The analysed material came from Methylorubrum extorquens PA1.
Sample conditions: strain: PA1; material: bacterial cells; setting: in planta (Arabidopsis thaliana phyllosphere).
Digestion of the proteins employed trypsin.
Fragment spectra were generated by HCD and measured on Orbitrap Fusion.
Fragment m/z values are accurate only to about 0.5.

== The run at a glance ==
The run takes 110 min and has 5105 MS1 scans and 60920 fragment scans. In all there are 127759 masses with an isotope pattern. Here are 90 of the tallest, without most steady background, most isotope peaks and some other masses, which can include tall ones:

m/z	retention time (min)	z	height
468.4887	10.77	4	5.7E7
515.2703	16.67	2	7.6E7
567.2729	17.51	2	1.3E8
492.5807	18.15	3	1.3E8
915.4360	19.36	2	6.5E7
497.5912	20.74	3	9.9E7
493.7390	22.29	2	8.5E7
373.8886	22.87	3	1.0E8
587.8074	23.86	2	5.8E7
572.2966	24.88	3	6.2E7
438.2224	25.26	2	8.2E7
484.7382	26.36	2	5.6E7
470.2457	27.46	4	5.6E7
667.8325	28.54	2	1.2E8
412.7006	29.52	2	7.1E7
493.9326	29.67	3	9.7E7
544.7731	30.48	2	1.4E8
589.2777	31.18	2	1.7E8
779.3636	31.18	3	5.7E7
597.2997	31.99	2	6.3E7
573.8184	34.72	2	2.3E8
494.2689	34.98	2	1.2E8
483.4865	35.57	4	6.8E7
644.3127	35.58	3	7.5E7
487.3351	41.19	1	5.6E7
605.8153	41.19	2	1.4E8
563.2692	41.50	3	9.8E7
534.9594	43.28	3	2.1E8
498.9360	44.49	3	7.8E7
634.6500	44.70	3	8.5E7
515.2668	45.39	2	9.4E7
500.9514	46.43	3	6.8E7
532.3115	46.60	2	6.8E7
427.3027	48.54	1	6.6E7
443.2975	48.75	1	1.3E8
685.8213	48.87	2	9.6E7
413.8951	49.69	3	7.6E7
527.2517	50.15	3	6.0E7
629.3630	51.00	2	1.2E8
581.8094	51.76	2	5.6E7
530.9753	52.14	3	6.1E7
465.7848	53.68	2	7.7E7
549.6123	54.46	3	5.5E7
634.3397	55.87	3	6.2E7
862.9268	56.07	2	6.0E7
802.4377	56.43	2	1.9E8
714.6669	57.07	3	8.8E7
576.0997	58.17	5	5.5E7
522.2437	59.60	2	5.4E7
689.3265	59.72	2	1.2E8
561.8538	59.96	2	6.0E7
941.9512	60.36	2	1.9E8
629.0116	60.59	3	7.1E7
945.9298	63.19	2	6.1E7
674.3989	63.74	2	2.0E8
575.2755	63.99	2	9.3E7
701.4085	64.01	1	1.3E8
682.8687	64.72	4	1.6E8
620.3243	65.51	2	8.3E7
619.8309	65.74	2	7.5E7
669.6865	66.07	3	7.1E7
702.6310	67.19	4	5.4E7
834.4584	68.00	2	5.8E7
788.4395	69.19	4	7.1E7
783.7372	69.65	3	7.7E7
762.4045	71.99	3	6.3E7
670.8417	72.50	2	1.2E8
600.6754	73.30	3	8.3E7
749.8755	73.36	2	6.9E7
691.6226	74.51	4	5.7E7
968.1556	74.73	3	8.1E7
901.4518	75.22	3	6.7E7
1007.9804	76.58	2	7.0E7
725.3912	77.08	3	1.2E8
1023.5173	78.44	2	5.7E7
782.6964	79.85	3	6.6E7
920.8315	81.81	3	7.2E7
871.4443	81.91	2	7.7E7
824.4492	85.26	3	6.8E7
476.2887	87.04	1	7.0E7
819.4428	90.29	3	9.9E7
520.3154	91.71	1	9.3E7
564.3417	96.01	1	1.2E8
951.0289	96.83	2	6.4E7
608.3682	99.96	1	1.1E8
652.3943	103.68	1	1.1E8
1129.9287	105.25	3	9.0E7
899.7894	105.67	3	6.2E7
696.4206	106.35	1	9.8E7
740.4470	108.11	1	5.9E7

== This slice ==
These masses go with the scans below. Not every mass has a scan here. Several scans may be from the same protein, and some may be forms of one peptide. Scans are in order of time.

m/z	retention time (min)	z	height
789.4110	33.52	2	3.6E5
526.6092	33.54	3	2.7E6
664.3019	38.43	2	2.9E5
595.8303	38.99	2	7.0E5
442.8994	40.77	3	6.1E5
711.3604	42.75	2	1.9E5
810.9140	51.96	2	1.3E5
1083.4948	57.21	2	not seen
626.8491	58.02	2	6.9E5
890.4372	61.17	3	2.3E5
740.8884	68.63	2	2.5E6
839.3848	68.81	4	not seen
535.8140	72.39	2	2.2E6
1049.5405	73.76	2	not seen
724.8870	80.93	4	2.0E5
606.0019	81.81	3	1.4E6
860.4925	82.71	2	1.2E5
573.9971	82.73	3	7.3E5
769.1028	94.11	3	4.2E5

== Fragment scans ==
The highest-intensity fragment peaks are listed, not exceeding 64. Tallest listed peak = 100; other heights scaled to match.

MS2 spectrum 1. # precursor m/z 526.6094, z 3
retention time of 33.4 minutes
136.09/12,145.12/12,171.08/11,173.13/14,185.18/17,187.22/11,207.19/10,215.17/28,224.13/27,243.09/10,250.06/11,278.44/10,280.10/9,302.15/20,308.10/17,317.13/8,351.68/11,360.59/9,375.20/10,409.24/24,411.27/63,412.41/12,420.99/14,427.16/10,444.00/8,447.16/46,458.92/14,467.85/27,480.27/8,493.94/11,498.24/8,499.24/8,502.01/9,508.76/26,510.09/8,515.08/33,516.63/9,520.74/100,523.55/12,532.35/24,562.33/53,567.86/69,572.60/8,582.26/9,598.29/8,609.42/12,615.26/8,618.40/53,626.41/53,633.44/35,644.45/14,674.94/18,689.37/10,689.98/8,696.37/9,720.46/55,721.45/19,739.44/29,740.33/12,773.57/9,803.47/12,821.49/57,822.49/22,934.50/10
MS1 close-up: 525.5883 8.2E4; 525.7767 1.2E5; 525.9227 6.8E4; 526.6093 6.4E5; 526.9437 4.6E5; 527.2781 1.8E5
Sequence: QTLTAEITSADGSKR
Confidence in the match: 99%
From: Aconitate hydratase (Mchl_2862, B7KPW5, Methylorubrum extorquens)
What each peak is:
prec-H2O^3+ 520.74
y11^2+ 567.86
y8^2+ 411.27
y8 821.49
y7 720.46
y5 562.33
b6-H2O 626.41
y12^2+ 618.40
y4 447.16
y6 633.44
b7-H2O 739.44
y9^2+ 467.85
b10^2+ 508.76
y10^2+ 532.35
y8 13C 822.49
y7 13C 721.45
y13^2+ 674.94
b6 644.45
b8-H2O^2+ 420.99
b7-H2O 13C 740.33
y9 934.50

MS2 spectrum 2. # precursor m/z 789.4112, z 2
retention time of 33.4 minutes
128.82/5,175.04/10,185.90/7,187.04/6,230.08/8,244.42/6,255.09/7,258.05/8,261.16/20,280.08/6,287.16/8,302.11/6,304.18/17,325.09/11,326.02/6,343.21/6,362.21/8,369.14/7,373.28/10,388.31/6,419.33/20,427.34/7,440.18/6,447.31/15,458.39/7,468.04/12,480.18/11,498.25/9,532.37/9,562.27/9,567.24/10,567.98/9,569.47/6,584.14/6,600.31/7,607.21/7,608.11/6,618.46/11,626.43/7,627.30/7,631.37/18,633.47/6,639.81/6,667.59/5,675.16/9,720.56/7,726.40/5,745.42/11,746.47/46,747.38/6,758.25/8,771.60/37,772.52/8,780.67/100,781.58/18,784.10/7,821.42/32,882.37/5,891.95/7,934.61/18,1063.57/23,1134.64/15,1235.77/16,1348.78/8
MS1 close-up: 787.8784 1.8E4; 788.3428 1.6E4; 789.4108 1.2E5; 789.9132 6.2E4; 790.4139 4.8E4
The same neutral mass as scan 1, in a different charge state and at about the same time. Shared peaks include that scan's y6, y8, y9, y9^2+, y10^2+, y11^2+, y12^2+ and y13^2+.
Sequence: QTLTAEITSADGSKR
Confidence in the match: 99%
From: Aconitate hydratase (Mchl_2862, B7KPW5, Methylorubrum extorquens)
What each peak is:
prec-H2O^2+ 780.67
y8 821.42
y10 1063.57
y9 934.61
y12 1235.77
y4 447.31
y11 1134.64
y9^2+ 468.04
b3-H2O 325.09
y12^2+ 618.46
y1 175.04
y3-NH3 373.28
y5 562.27
y13^2+ 675.16
y10^2+ 532.37
y11^2+ 567.98
b5-NH3 498.25
y13 1348.78
b2 230.08
b6-NH3 627.30
b4-NH3 427.34
b6-H2O 626.43
b3 343.21
y6 633.47

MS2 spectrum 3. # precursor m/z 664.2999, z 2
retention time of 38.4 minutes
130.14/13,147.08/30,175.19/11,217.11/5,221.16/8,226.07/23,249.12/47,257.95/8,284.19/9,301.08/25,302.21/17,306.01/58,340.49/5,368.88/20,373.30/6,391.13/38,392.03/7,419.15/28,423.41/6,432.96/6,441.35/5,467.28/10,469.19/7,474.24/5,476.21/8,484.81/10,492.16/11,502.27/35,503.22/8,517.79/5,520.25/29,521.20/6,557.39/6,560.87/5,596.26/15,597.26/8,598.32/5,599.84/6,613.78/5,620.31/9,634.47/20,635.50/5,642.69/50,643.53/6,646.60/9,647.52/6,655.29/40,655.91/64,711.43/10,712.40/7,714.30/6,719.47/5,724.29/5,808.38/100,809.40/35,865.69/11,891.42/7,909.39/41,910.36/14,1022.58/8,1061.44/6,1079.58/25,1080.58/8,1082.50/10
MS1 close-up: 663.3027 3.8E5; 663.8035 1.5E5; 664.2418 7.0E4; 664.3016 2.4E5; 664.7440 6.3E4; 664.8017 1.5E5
Sequence: [Gln->pyro-Glu]-QHGLTPDEYER
Confidence in the match: 99%
From: Phosphoribosylformylglycinamidine synthase subunit PurL (purL, A0AAX3WEU2, Methylorubrum extorquens)
What each peak is:
y6 808.38
b3 306.01
b2 249.12
y7 909.39
prec-H2O^2+ 655.29
b5-H2O 502.27
y6 13C 809.40
b5 520.25
b4 419.15
y9 1079.58
y4 596.26
y7 13C 910.36
y1 175.19
y3 467.28
y5 711.43
y9 13C 1080.58
a2 221.16
y8 1022.58
y4 13C 597.26
y7-H2O 891.42
b5 13C 521.20
b7-H2O 714.30
y9-H2O 1061.44

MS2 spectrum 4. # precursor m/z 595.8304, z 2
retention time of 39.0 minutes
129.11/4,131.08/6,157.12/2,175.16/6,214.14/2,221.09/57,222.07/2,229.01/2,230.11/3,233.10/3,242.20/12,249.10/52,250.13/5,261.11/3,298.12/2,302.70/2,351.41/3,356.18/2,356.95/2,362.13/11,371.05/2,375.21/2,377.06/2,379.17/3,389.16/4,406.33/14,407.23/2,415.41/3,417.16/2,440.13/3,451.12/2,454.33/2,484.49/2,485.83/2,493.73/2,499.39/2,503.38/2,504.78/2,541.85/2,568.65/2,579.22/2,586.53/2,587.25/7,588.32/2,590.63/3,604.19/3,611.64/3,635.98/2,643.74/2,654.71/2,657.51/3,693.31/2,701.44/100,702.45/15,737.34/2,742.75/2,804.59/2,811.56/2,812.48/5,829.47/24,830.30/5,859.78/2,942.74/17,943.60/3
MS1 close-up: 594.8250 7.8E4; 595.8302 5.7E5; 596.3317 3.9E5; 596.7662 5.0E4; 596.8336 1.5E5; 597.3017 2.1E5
Sequence: TFIQPTQTVR
Confidence in the match: 99%
From: Amidophosphoribosyltransferase (purF, A0A1S1P706, Methylorubrum extorquens)
What each peak is:
y6 701.44
a2 221.09
b2 249.10
y7 829.47
y8 942.74
y6 13C 702.45
y7-H2O^2+ 406.33
b3 362.13
y1 175.16
y7-NH3 812.48
y7 13C 830.30
y5 604.19
y7^2+ 415.41
y8 13C 943.60
y3 375.21
y5^2+ 302.70

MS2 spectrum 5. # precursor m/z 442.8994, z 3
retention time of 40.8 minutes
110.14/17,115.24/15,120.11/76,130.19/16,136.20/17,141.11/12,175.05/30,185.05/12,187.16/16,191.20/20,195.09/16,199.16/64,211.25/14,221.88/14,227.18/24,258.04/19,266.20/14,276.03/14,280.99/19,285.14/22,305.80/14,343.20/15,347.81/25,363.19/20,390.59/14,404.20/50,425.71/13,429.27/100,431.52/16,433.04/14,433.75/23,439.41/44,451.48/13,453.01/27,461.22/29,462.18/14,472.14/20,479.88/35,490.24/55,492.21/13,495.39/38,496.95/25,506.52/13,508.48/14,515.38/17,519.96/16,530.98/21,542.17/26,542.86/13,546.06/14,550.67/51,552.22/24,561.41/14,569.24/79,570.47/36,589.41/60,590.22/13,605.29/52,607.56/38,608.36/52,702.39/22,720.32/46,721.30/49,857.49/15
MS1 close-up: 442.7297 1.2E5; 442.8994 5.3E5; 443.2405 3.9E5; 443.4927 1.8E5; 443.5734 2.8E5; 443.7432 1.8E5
Sequence: LLAATHDLEGMR
Confidence in the match: 99%
From: Amidophosphoribosyltransferase (purF, A0A1S1P706, Methylorubrum extorquens)
What each peak is:
y7^2+ 429.27
a2 199.16
y5 605.29
y10^2+ 550.67
y6 720.32
y11^2+ 607.56
y8^2+ 479.88
y1 175.05
b2 227.18
y3 363.19
y9^2+ 515.38
imm. H 110.14
y7 857.49
y4 492.21

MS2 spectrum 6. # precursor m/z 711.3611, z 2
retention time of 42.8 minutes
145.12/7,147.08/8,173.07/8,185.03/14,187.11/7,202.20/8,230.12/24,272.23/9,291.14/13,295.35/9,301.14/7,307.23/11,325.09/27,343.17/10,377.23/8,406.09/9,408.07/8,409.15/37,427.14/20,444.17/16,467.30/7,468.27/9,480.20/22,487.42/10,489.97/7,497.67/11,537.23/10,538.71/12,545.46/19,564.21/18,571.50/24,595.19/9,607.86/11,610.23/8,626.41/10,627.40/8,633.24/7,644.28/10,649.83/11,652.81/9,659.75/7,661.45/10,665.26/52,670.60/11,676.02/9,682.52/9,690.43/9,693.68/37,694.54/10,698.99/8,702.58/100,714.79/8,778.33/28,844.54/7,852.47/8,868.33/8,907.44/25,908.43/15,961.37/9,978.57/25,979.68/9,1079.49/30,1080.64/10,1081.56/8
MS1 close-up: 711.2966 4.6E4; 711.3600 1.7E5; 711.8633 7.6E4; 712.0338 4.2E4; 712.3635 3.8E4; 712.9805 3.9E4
Relative to scan 1, this peptide measures about 156.10 Da lighter. Shared peaks include scan 1's b6. Shifted by that mass: scan 1's y4 to 291.14 (y3 here), y5 to 406.09 (y4 here), y7 to 564.21 (y6 here), y8 to 665.26 (y7 here), y9 to 778.33 (y8 here).
Sequence: QTLTAEITSADGSK
Confidence in the match: 99%
From: Aconitate hydratase (Mchl_2862, B7KPW5, Methylorubrum extorquens)
What each peak is:
prec-H2O^2+ 702.58
y7 665.26
y11 1079.49
y8 778.33
b3-H2O 325.09
y9 907.44
y10 978.57
b2 230.12
b4-NH3 427.14
y6 564.21
b4 444.17
y9 13C 908.43
y3 291.14
y11 13C 1080.64
b6 644.28
b3 343.17
y10 13C 979.68
y4 406.09
y1 147.08
y10^2+ 489.97

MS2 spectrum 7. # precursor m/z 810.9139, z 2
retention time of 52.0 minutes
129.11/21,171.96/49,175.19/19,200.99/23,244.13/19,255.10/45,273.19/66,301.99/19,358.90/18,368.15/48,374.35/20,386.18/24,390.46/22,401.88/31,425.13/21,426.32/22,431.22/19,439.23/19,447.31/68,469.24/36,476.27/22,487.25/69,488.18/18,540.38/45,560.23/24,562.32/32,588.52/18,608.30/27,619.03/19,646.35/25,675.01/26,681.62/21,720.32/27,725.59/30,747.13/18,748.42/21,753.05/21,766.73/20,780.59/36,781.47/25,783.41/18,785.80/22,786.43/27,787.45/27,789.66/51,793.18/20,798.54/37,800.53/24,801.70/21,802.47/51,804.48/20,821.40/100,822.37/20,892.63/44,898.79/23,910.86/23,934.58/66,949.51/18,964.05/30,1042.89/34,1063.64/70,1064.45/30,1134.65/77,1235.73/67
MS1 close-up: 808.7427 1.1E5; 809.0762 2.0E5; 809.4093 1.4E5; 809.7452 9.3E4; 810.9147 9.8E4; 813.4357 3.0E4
Relative to scan 2, the neutral mass is about 43.01 Da heavier. The peaks in common include that scan's y4, y5, y8, y9, y10, y11, y12 and y13^2+. Moved by the same mass: scan 2's b2 to 273.19, b3 to 386.18.
Sequence: [Carbamyl]-QTLTAEITSADGSKR
Confidence in the match: 90%
From: Aconitate hydratase (Mchl_2862, B7KPW5, Methylorubrum extorquens)
What each peak is:
y8 821.40
y11 1134.65
y10 1063.64
b4 487.25
y4 447.31
y12 1235.73
y9 934.58
b2 273.19
b3-H2O 368.15
b2-H2O 255.10
b5-H2O 540.38
b4-H2O 469.24
y5 562.32
y14^2+ 725.59
y10 13C 1064.45
y7 720.32
y13^2+ 675.01
b7 800.53
b3 386.18
y8-NH3 804.48
y8 13C 822.37
y1 175.19
b7-NH3 783.41
b4 13C 488.18

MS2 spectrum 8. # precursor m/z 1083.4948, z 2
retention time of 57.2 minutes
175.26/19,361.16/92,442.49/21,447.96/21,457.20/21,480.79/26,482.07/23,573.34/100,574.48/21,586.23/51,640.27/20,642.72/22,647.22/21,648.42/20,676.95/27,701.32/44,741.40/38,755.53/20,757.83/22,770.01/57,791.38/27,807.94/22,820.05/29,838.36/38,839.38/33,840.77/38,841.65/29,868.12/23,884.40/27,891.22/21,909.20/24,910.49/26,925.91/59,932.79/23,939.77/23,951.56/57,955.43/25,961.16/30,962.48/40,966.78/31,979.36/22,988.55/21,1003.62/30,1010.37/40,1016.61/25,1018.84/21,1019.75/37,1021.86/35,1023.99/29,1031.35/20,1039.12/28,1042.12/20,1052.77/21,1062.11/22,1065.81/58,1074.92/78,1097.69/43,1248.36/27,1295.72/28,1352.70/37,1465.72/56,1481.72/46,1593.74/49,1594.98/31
Sequence: DEAGNVVEGGWTLHQPDGER
Confidence in the match: 99%
From: Aconitate hydratase (Mchl_2862, B7KPW5, Methylorubrum extorquens)
What each peak is:
y5 573.34
y3 361.16
prec-H2O^2+ 1074.92
y17^2+ 925.91
y8 951.56
b14 1465.72
b6 586.23
b15 1593.74
y13 1481.72
y6 701.32
y15^2+ 840.77
y7 838.36
y13^2+ 741.40
y12 1352.70
y11 1295.72
y12^2+ 676.95
b10-H2O 910.49
y5 13C 574.48
y1 175.26

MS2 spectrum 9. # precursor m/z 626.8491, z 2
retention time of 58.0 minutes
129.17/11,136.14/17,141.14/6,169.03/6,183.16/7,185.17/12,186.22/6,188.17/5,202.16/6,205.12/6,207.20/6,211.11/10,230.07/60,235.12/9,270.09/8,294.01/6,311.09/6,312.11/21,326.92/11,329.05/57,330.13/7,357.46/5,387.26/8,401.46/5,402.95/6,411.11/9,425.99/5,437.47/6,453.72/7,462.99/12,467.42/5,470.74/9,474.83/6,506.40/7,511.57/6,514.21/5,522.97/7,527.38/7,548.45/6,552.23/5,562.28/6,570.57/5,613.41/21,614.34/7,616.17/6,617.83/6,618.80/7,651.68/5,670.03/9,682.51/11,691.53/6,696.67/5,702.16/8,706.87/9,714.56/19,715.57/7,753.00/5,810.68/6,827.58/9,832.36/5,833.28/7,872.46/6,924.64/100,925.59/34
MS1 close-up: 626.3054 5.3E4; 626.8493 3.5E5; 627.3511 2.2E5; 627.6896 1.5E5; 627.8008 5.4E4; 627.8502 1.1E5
Sequence: NDVPITPELVR
Confidence in the match: 99%
From: Phosphoribosylformylglycinamidine synthase subunit PurL (purL, A0AAX3WEU2, Methylorubrum extorquens)
What each peak is:
y8 924.64
b2 230.07
b3 329.05
y8 13C 925.59
b3-NH3 312.11
y5 613.41
y6 714.56
y8^2+ 462.99
y7 827.58
y3 387.26
y6 13C 715.57
y5 13C 614.34
b3-H2O 311.09
a2 202.16

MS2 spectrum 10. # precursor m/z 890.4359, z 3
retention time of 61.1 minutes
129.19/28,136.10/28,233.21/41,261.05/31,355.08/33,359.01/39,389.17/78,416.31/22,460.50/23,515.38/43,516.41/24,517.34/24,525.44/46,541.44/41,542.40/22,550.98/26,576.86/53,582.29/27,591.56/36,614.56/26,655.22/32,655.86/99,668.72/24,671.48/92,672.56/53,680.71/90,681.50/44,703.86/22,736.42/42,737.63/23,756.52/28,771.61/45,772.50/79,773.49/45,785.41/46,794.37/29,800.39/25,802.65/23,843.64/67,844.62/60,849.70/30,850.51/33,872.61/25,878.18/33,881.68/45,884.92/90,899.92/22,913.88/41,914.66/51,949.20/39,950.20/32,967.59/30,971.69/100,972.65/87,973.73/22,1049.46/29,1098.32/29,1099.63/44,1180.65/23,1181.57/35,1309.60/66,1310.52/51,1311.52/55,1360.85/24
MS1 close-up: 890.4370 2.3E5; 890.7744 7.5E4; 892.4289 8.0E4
Sequence: MESHNHPSFIEPYQGAATGVGGILR with an M+1 precursor
Confidence in the match: 65%
Could also be: MESHNHPSFIEPYQ[Deamidated]GAATGVGGILR 20%; anything else 15%
Either deamidation, or the instrument picked a heavier isotope.
From: Phosphoribosylformylglycinamidine synthase subunit PurL (purL, A0AAX3WEU2, Methylorubrum extorquens)
What each peak is for the first candidate:
y11 971.69
y7 671.48
y14^2+ 680.71
y8 772.50
y9 843.64
b11 1309.60
y7 13C 672.56
b11 13C 1310.52
y10 914.66
b13^2+ 785.41
y8 13C 773.49
y12 1099.63
y5 515.38
b6 736.42
a2 233.21
b16^2+ 913.88
b17^2+ 949.20
b15^2+ 878.18
b2 261.05
b14^2+ 849.70
b9-H2O 1049.46
imm. Y 136.10
b5-NH3 582.29
y6 614.56
b10 1180.65
b12^2+ 703.86

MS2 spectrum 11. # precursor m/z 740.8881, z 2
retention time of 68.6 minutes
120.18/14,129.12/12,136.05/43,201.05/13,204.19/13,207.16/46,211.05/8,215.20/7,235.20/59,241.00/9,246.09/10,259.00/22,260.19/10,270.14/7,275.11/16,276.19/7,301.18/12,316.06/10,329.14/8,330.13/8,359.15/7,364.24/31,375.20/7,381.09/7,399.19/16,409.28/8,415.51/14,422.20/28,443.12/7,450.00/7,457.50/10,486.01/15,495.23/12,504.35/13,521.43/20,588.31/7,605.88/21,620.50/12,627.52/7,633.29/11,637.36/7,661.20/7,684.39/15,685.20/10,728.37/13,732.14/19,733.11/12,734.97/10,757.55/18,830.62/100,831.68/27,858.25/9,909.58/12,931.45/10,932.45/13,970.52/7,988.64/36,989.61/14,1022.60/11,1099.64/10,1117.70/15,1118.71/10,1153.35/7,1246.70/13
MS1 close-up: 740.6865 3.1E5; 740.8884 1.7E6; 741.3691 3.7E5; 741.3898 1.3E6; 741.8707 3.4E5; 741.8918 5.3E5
Sequence: YAEEGTPLVVFAGK
Confidence in the match: 99%
From: Aconitate hydratase (Mchl_2862, B7KPW5, Methylorubrum extorquens)
What each peak is:
y8 830.62
b2 235.20
a2 207.16
y10 988.64
b3 364.24
y4 422.20
y8 13C 831.68
y5 521.43
prec-H2O^2+ 732.14
y3 275.11
y11 1117.70
y10-H2O^2+ 486.01
imm. F 120.18
y10 13C 989.61
y2 204.19
y5-NH3 504.35
y12 1246.70
y6 620.50
b6-H2O 633.29
y11 13C 1118.71
y9-H2O^2+ 457.50
y11-H2O 1099.64
y10-H2O 970.52

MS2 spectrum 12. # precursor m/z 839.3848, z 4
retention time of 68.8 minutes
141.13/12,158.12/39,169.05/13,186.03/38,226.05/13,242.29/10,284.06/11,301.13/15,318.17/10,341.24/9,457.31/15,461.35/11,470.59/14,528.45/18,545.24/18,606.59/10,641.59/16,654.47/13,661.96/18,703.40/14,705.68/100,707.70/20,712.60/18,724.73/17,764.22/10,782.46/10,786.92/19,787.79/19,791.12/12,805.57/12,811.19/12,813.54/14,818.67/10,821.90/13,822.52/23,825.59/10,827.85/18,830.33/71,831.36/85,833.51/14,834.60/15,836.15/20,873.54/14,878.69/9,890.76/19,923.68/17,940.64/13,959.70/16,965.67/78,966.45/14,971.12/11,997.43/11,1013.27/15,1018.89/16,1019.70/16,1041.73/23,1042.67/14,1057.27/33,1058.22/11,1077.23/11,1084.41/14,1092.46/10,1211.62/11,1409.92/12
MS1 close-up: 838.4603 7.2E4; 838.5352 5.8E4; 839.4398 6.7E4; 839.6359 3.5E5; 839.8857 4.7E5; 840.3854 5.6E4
Sequence: NADC[Carbamidomethyl]PQYTDHC[Carbamidomethyl]FTGDYPTGLTDLAIAGPKR
Confidence in the match: 99%
From: Amidophosphoribosyltransferase (purF, A0A1S1P706, Methylorubrum extorquens)
What each peak is:
y14^2+ 705.68
b7-H2O 831.36
y26^3+ 965.67
y23-H2O^3+ 830.33
a2 158.12
b2 186.03
y28^3+ 1057.27
y10 1041.73
y15^2+ 786.92
y24^3+ 890.76
y7 712.60
y5 528.45
y18^2+ or y9-NH3 923.68
y6 641.59
b14^2+ 834.60
b3 301.13
y4 457.31
y10 13C 1042.67
y9 940.64
y14 1409.92
y19^2+ 997.43
y20^2+ 1077.23
b4 461.35
y8 825.59
y12^2+ 606.59

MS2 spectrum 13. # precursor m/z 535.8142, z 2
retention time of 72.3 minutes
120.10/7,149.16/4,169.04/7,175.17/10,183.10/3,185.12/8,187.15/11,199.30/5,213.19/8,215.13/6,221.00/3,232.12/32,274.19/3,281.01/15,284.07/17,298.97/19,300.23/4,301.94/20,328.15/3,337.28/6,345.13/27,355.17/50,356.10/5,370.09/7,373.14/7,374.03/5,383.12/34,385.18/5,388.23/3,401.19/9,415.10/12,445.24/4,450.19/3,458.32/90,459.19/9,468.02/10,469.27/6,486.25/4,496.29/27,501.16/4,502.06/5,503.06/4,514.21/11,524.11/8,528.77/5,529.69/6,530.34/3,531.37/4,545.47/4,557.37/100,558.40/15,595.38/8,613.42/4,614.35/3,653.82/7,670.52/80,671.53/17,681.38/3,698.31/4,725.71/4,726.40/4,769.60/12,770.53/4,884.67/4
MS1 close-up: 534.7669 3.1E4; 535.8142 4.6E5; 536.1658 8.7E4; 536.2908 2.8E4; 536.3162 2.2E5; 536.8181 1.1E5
Sequence: EGDVLVLIGR
Confidence in the match: 99%
From: Phosphoribosylformylglycinamidine synthase subunit PurL (purL, A0AAX3WEU2, Methylorubrum extorquens)
What each peak is:
y5 557.37
y4 458.32
y6 670.52
b4-H2O 383.12
y2 232.12
b5-H2O 496.29
y3 345.13
y6 13C 671.53
b3-H2O 284.07
y5 13C 558.40
y7 769.60
b2 187.15
b5 514.21
y1 175.17
y4 13C 459.19
b4 401.19
b6-H2O 595.38
b2-H2O 169.04
a4 373.14
y2-NH3 215.13
y8 884.67
y7 13C 770.53
a5 486.25
b7 726.40
b6 613.42
y3-NH3 328.15
a3 274.19

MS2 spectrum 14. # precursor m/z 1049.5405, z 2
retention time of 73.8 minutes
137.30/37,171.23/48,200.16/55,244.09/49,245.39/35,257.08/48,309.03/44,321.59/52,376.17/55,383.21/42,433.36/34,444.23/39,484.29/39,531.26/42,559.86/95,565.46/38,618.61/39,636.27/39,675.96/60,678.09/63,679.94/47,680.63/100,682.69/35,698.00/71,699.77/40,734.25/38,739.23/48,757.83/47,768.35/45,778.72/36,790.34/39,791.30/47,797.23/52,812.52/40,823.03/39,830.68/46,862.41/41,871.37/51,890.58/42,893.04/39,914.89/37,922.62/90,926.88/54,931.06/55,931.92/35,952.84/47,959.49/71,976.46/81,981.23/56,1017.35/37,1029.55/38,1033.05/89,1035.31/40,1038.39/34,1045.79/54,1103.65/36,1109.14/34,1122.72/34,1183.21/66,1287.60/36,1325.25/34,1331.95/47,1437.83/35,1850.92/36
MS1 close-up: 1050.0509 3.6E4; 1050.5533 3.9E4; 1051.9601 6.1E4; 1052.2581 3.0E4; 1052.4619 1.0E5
Sequence: DGAITQSTSDTEVILHLAAR
Confidence in the match: 90%
From: Amidophosphoribosyltransferase (purF, A0A1S1P706, Methylorubrum extorquens)
What each peak is:
y6 680.63
b10 976.46
b3 244.09
y10 1122.72

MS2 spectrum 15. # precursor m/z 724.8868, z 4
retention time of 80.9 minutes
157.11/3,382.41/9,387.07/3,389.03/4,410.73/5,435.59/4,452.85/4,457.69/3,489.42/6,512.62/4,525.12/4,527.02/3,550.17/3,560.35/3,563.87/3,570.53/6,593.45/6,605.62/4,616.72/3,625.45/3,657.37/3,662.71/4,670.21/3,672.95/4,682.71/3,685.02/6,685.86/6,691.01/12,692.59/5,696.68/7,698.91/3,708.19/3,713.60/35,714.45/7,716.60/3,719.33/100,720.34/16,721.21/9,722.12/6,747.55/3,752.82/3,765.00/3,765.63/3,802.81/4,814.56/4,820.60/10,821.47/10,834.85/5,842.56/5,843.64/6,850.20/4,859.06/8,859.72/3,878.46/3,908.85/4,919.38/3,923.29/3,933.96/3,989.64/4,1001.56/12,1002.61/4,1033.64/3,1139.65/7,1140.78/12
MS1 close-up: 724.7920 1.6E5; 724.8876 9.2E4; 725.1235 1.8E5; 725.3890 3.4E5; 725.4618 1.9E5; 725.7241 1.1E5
Sequence: HLVSGVVAGVGGYGNSFGVPTVGGLVGFHR
Confidence in the match: 90%
From: Phosphoribosylformylglycinamidine synthase subunit PurL (purL, A0AAX3WEU2, Methylorubrum extorquens)
What each peak is:
b16-H2O^2+ or b16-NH3^2+ 719.33
b9 820.60
b8^2+ 382.41
y11 1139.65
b6 593.45
y8 842.56
b7 692.59
y20^2+ 989.64
b12 1033.64
y15^2+ 765.63

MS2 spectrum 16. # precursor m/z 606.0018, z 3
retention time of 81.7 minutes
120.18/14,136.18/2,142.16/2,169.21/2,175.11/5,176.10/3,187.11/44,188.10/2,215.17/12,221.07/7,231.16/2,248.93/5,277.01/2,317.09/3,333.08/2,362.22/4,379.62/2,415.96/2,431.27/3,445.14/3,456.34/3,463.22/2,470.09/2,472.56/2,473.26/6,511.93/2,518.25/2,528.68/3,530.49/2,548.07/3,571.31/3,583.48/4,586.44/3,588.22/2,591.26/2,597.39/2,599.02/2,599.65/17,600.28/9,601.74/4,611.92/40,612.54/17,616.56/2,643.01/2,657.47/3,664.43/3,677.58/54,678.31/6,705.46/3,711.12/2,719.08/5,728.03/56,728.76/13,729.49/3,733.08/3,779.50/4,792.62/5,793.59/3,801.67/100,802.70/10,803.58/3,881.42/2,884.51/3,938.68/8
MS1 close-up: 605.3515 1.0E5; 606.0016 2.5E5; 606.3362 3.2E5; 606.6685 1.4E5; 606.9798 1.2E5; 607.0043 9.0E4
Sequence: DVFTMGARPIAALNALR
Confidence in the match: 99%
From: Phosphoribosylformylglycinamidine synthase subunit PurL (purL, A0AAX3WEU2, Methylorubrum extorquens)
What each peak is:
y15^2+ 801.67
y14^2+ 728.03
y13^2+ 677.58
a2 187.11
y12^2+ 611.92
imm. F 120.18
b2 215.17
prec-H2O^3+ 600.28
y9 938.68
y4 473.26
y1 175.11
y11^2+ 583.48
b3 362.22
b14^2+ 729.49
y6 657.47
y5 586.44
y10^2+ 548.07
y4-NH3 456.34
b4 463.22

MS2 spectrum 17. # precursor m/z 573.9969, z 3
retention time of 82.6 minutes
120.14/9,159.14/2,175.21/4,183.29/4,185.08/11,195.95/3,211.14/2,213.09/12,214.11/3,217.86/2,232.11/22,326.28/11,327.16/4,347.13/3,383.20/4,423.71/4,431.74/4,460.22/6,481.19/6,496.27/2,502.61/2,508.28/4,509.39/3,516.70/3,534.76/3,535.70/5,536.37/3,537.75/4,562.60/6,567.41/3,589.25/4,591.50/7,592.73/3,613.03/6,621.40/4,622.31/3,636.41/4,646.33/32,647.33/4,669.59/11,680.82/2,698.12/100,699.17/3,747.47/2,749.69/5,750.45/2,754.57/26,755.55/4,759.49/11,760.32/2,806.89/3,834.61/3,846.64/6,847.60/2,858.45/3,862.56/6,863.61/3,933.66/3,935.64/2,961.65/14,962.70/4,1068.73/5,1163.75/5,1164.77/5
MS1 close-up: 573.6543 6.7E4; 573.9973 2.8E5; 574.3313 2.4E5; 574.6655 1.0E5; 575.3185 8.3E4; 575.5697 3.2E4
Sequence: DPLGIRPLVLGELDGR
Confidence in the match: 99%
From: Amidophosphoribosyltransferase (purF, A0A1S1P706, Methylorubrum extorquens)
What each peak is:
y13^2+ 698.12
y6 646.33
y14^2+ 754.57
y2 232.11
b9 961.65
b2 213.09
a2 185.08
y7 759.49
b3 326.28
y12^2+ 669.59
b8 862.56
y4 460.22
y11^2+ 613.03
y10 1068.73
y6 13C 647.33
b9 13C 962.70
y5 589.25
b4 383.20
y1 175.21
y3 347.13
b8 13C 863.61
y8 858.45
y7 13C 760.32
b5 496.27

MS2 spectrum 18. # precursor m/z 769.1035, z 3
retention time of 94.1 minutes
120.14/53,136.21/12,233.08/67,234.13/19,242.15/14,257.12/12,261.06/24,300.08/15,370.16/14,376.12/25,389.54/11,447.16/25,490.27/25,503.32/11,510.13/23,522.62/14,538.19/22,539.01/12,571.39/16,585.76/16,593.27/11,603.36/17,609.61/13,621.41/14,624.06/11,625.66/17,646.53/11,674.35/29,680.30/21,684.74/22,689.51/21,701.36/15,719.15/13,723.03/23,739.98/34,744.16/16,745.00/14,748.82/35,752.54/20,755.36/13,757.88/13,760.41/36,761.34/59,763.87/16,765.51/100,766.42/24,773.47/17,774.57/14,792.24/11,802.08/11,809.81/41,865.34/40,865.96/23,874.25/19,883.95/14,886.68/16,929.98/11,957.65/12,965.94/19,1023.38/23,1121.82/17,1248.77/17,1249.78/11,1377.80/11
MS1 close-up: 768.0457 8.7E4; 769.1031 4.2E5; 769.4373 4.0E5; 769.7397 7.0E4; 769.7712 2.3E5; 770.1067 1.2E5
Sequence: FIDALQQIQGAYAIVALTNKK
Confidence in the match: 99%
From: Amidophosphoribosyltransferase (purF, A0A1S1P706, Methylorubrum extorquens)
What each peak is:
a2 233.08
imm. F 120.14
y15^2+ 809.81
y6 674.35
b4 447.16
b3 376.12
y4 490.27
b2 261.06
y19^2+ 1023.38
y18^2+ 965.94
y5 603.36
y12 1248.77
y7 773.47
b13-H2O^2+ 701.36
b14-H2O^2+ 757.88
y2-H2O 257.12
y9 957.65
y12 13C 1249.78
y17^2+ 929.98
b11^2+ 593.27

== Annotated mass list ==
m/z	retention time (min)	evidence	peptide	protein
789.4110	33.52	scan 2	QTLTAEITSADGSKR	Aconitate hydratase (B7KPW5)
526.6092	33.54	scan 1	QTLTAEITSADGSKR	Aconitate hydratase (B7KPW5)
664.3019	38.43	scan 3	[Gln->pyro-Glu]-QHGLTPDEYER	purL
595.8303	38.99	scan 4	TFIQPTQTVR	purF
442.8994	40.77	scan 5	LLAATHDLEGMR	purF
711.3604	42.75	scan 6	QTLTAEITSADGSK	Aconitate hydratase (B7KPW5)
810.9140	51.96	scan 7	[Carbamyl]-QTLTAEITSADGSKR	Aconitate hydratase (B7KPW5)
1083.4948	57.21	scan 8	DEAGNVVEGGWTLHQPDGER	Aconitate hydratase (B7KPW5)
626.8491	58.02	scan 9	NDVPITPELVR	purL
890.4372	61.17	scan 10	MESHNHPSFIEPYQGAATGVGGILR with an M+1 precursor (uncertain)	purL
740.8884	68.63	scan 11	YAEEGTPLVVFAGK	Aconitate hydratase (B7KPW5)
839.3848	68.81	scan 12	NADC[Carbamidomethyl]PQYTDHC[Carbamidomethyl]FTGDYPTGLTDLAIAGPKR	purF
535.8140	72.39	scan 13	EGDVLVLIGR	purL
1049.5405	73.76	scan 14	DGAITQSTSDTEVILHLAAR	purF
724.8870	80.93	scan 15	HLVSGVVAGVGGYGNSFGVPTVGGLVGFHR	purL
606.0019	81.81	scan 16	DVFTMGARPIAALNALR	purL
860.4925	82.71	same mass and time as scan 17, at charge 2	DPLGIRPLVLGELDGR	purF
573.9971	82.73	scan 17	DPLGIRPLVLGELDGR	purF
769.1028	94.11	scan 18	FIDALQQIQGAYAIVALTNKK	purF

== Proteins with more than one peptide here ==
- Scans 1, 2, 6, 7, 8 and 11: 4 peptides of Aconitate hydratase (Mchl_2862, B7KPW5, Methylorubrum extorquens). These scans cover residues 735-754, 764-777 and 853-867 of its 899 residues.
- Scans 3, 9, 10, 13, 15 and 16: 6 peptides of Phosphoribosylformylglycinamidine synthase subunit PurL (purL, A0AAX3WEU2, Methylorubrum extorquens). These scans cover residues 4-25, 92-133, 144-173 and 569-578 of its 741 residues.
- Scans 4, 5, 12, 14, 17 and 18: 6 peptides of Amidophosphoribosyltransferase (purF, A0A1S1P706, Methylorubrum extorquens). These scans cover residues 141-160, 170-190, 196-211, 335-344, 417-428 and 454-483 of its 491 residues.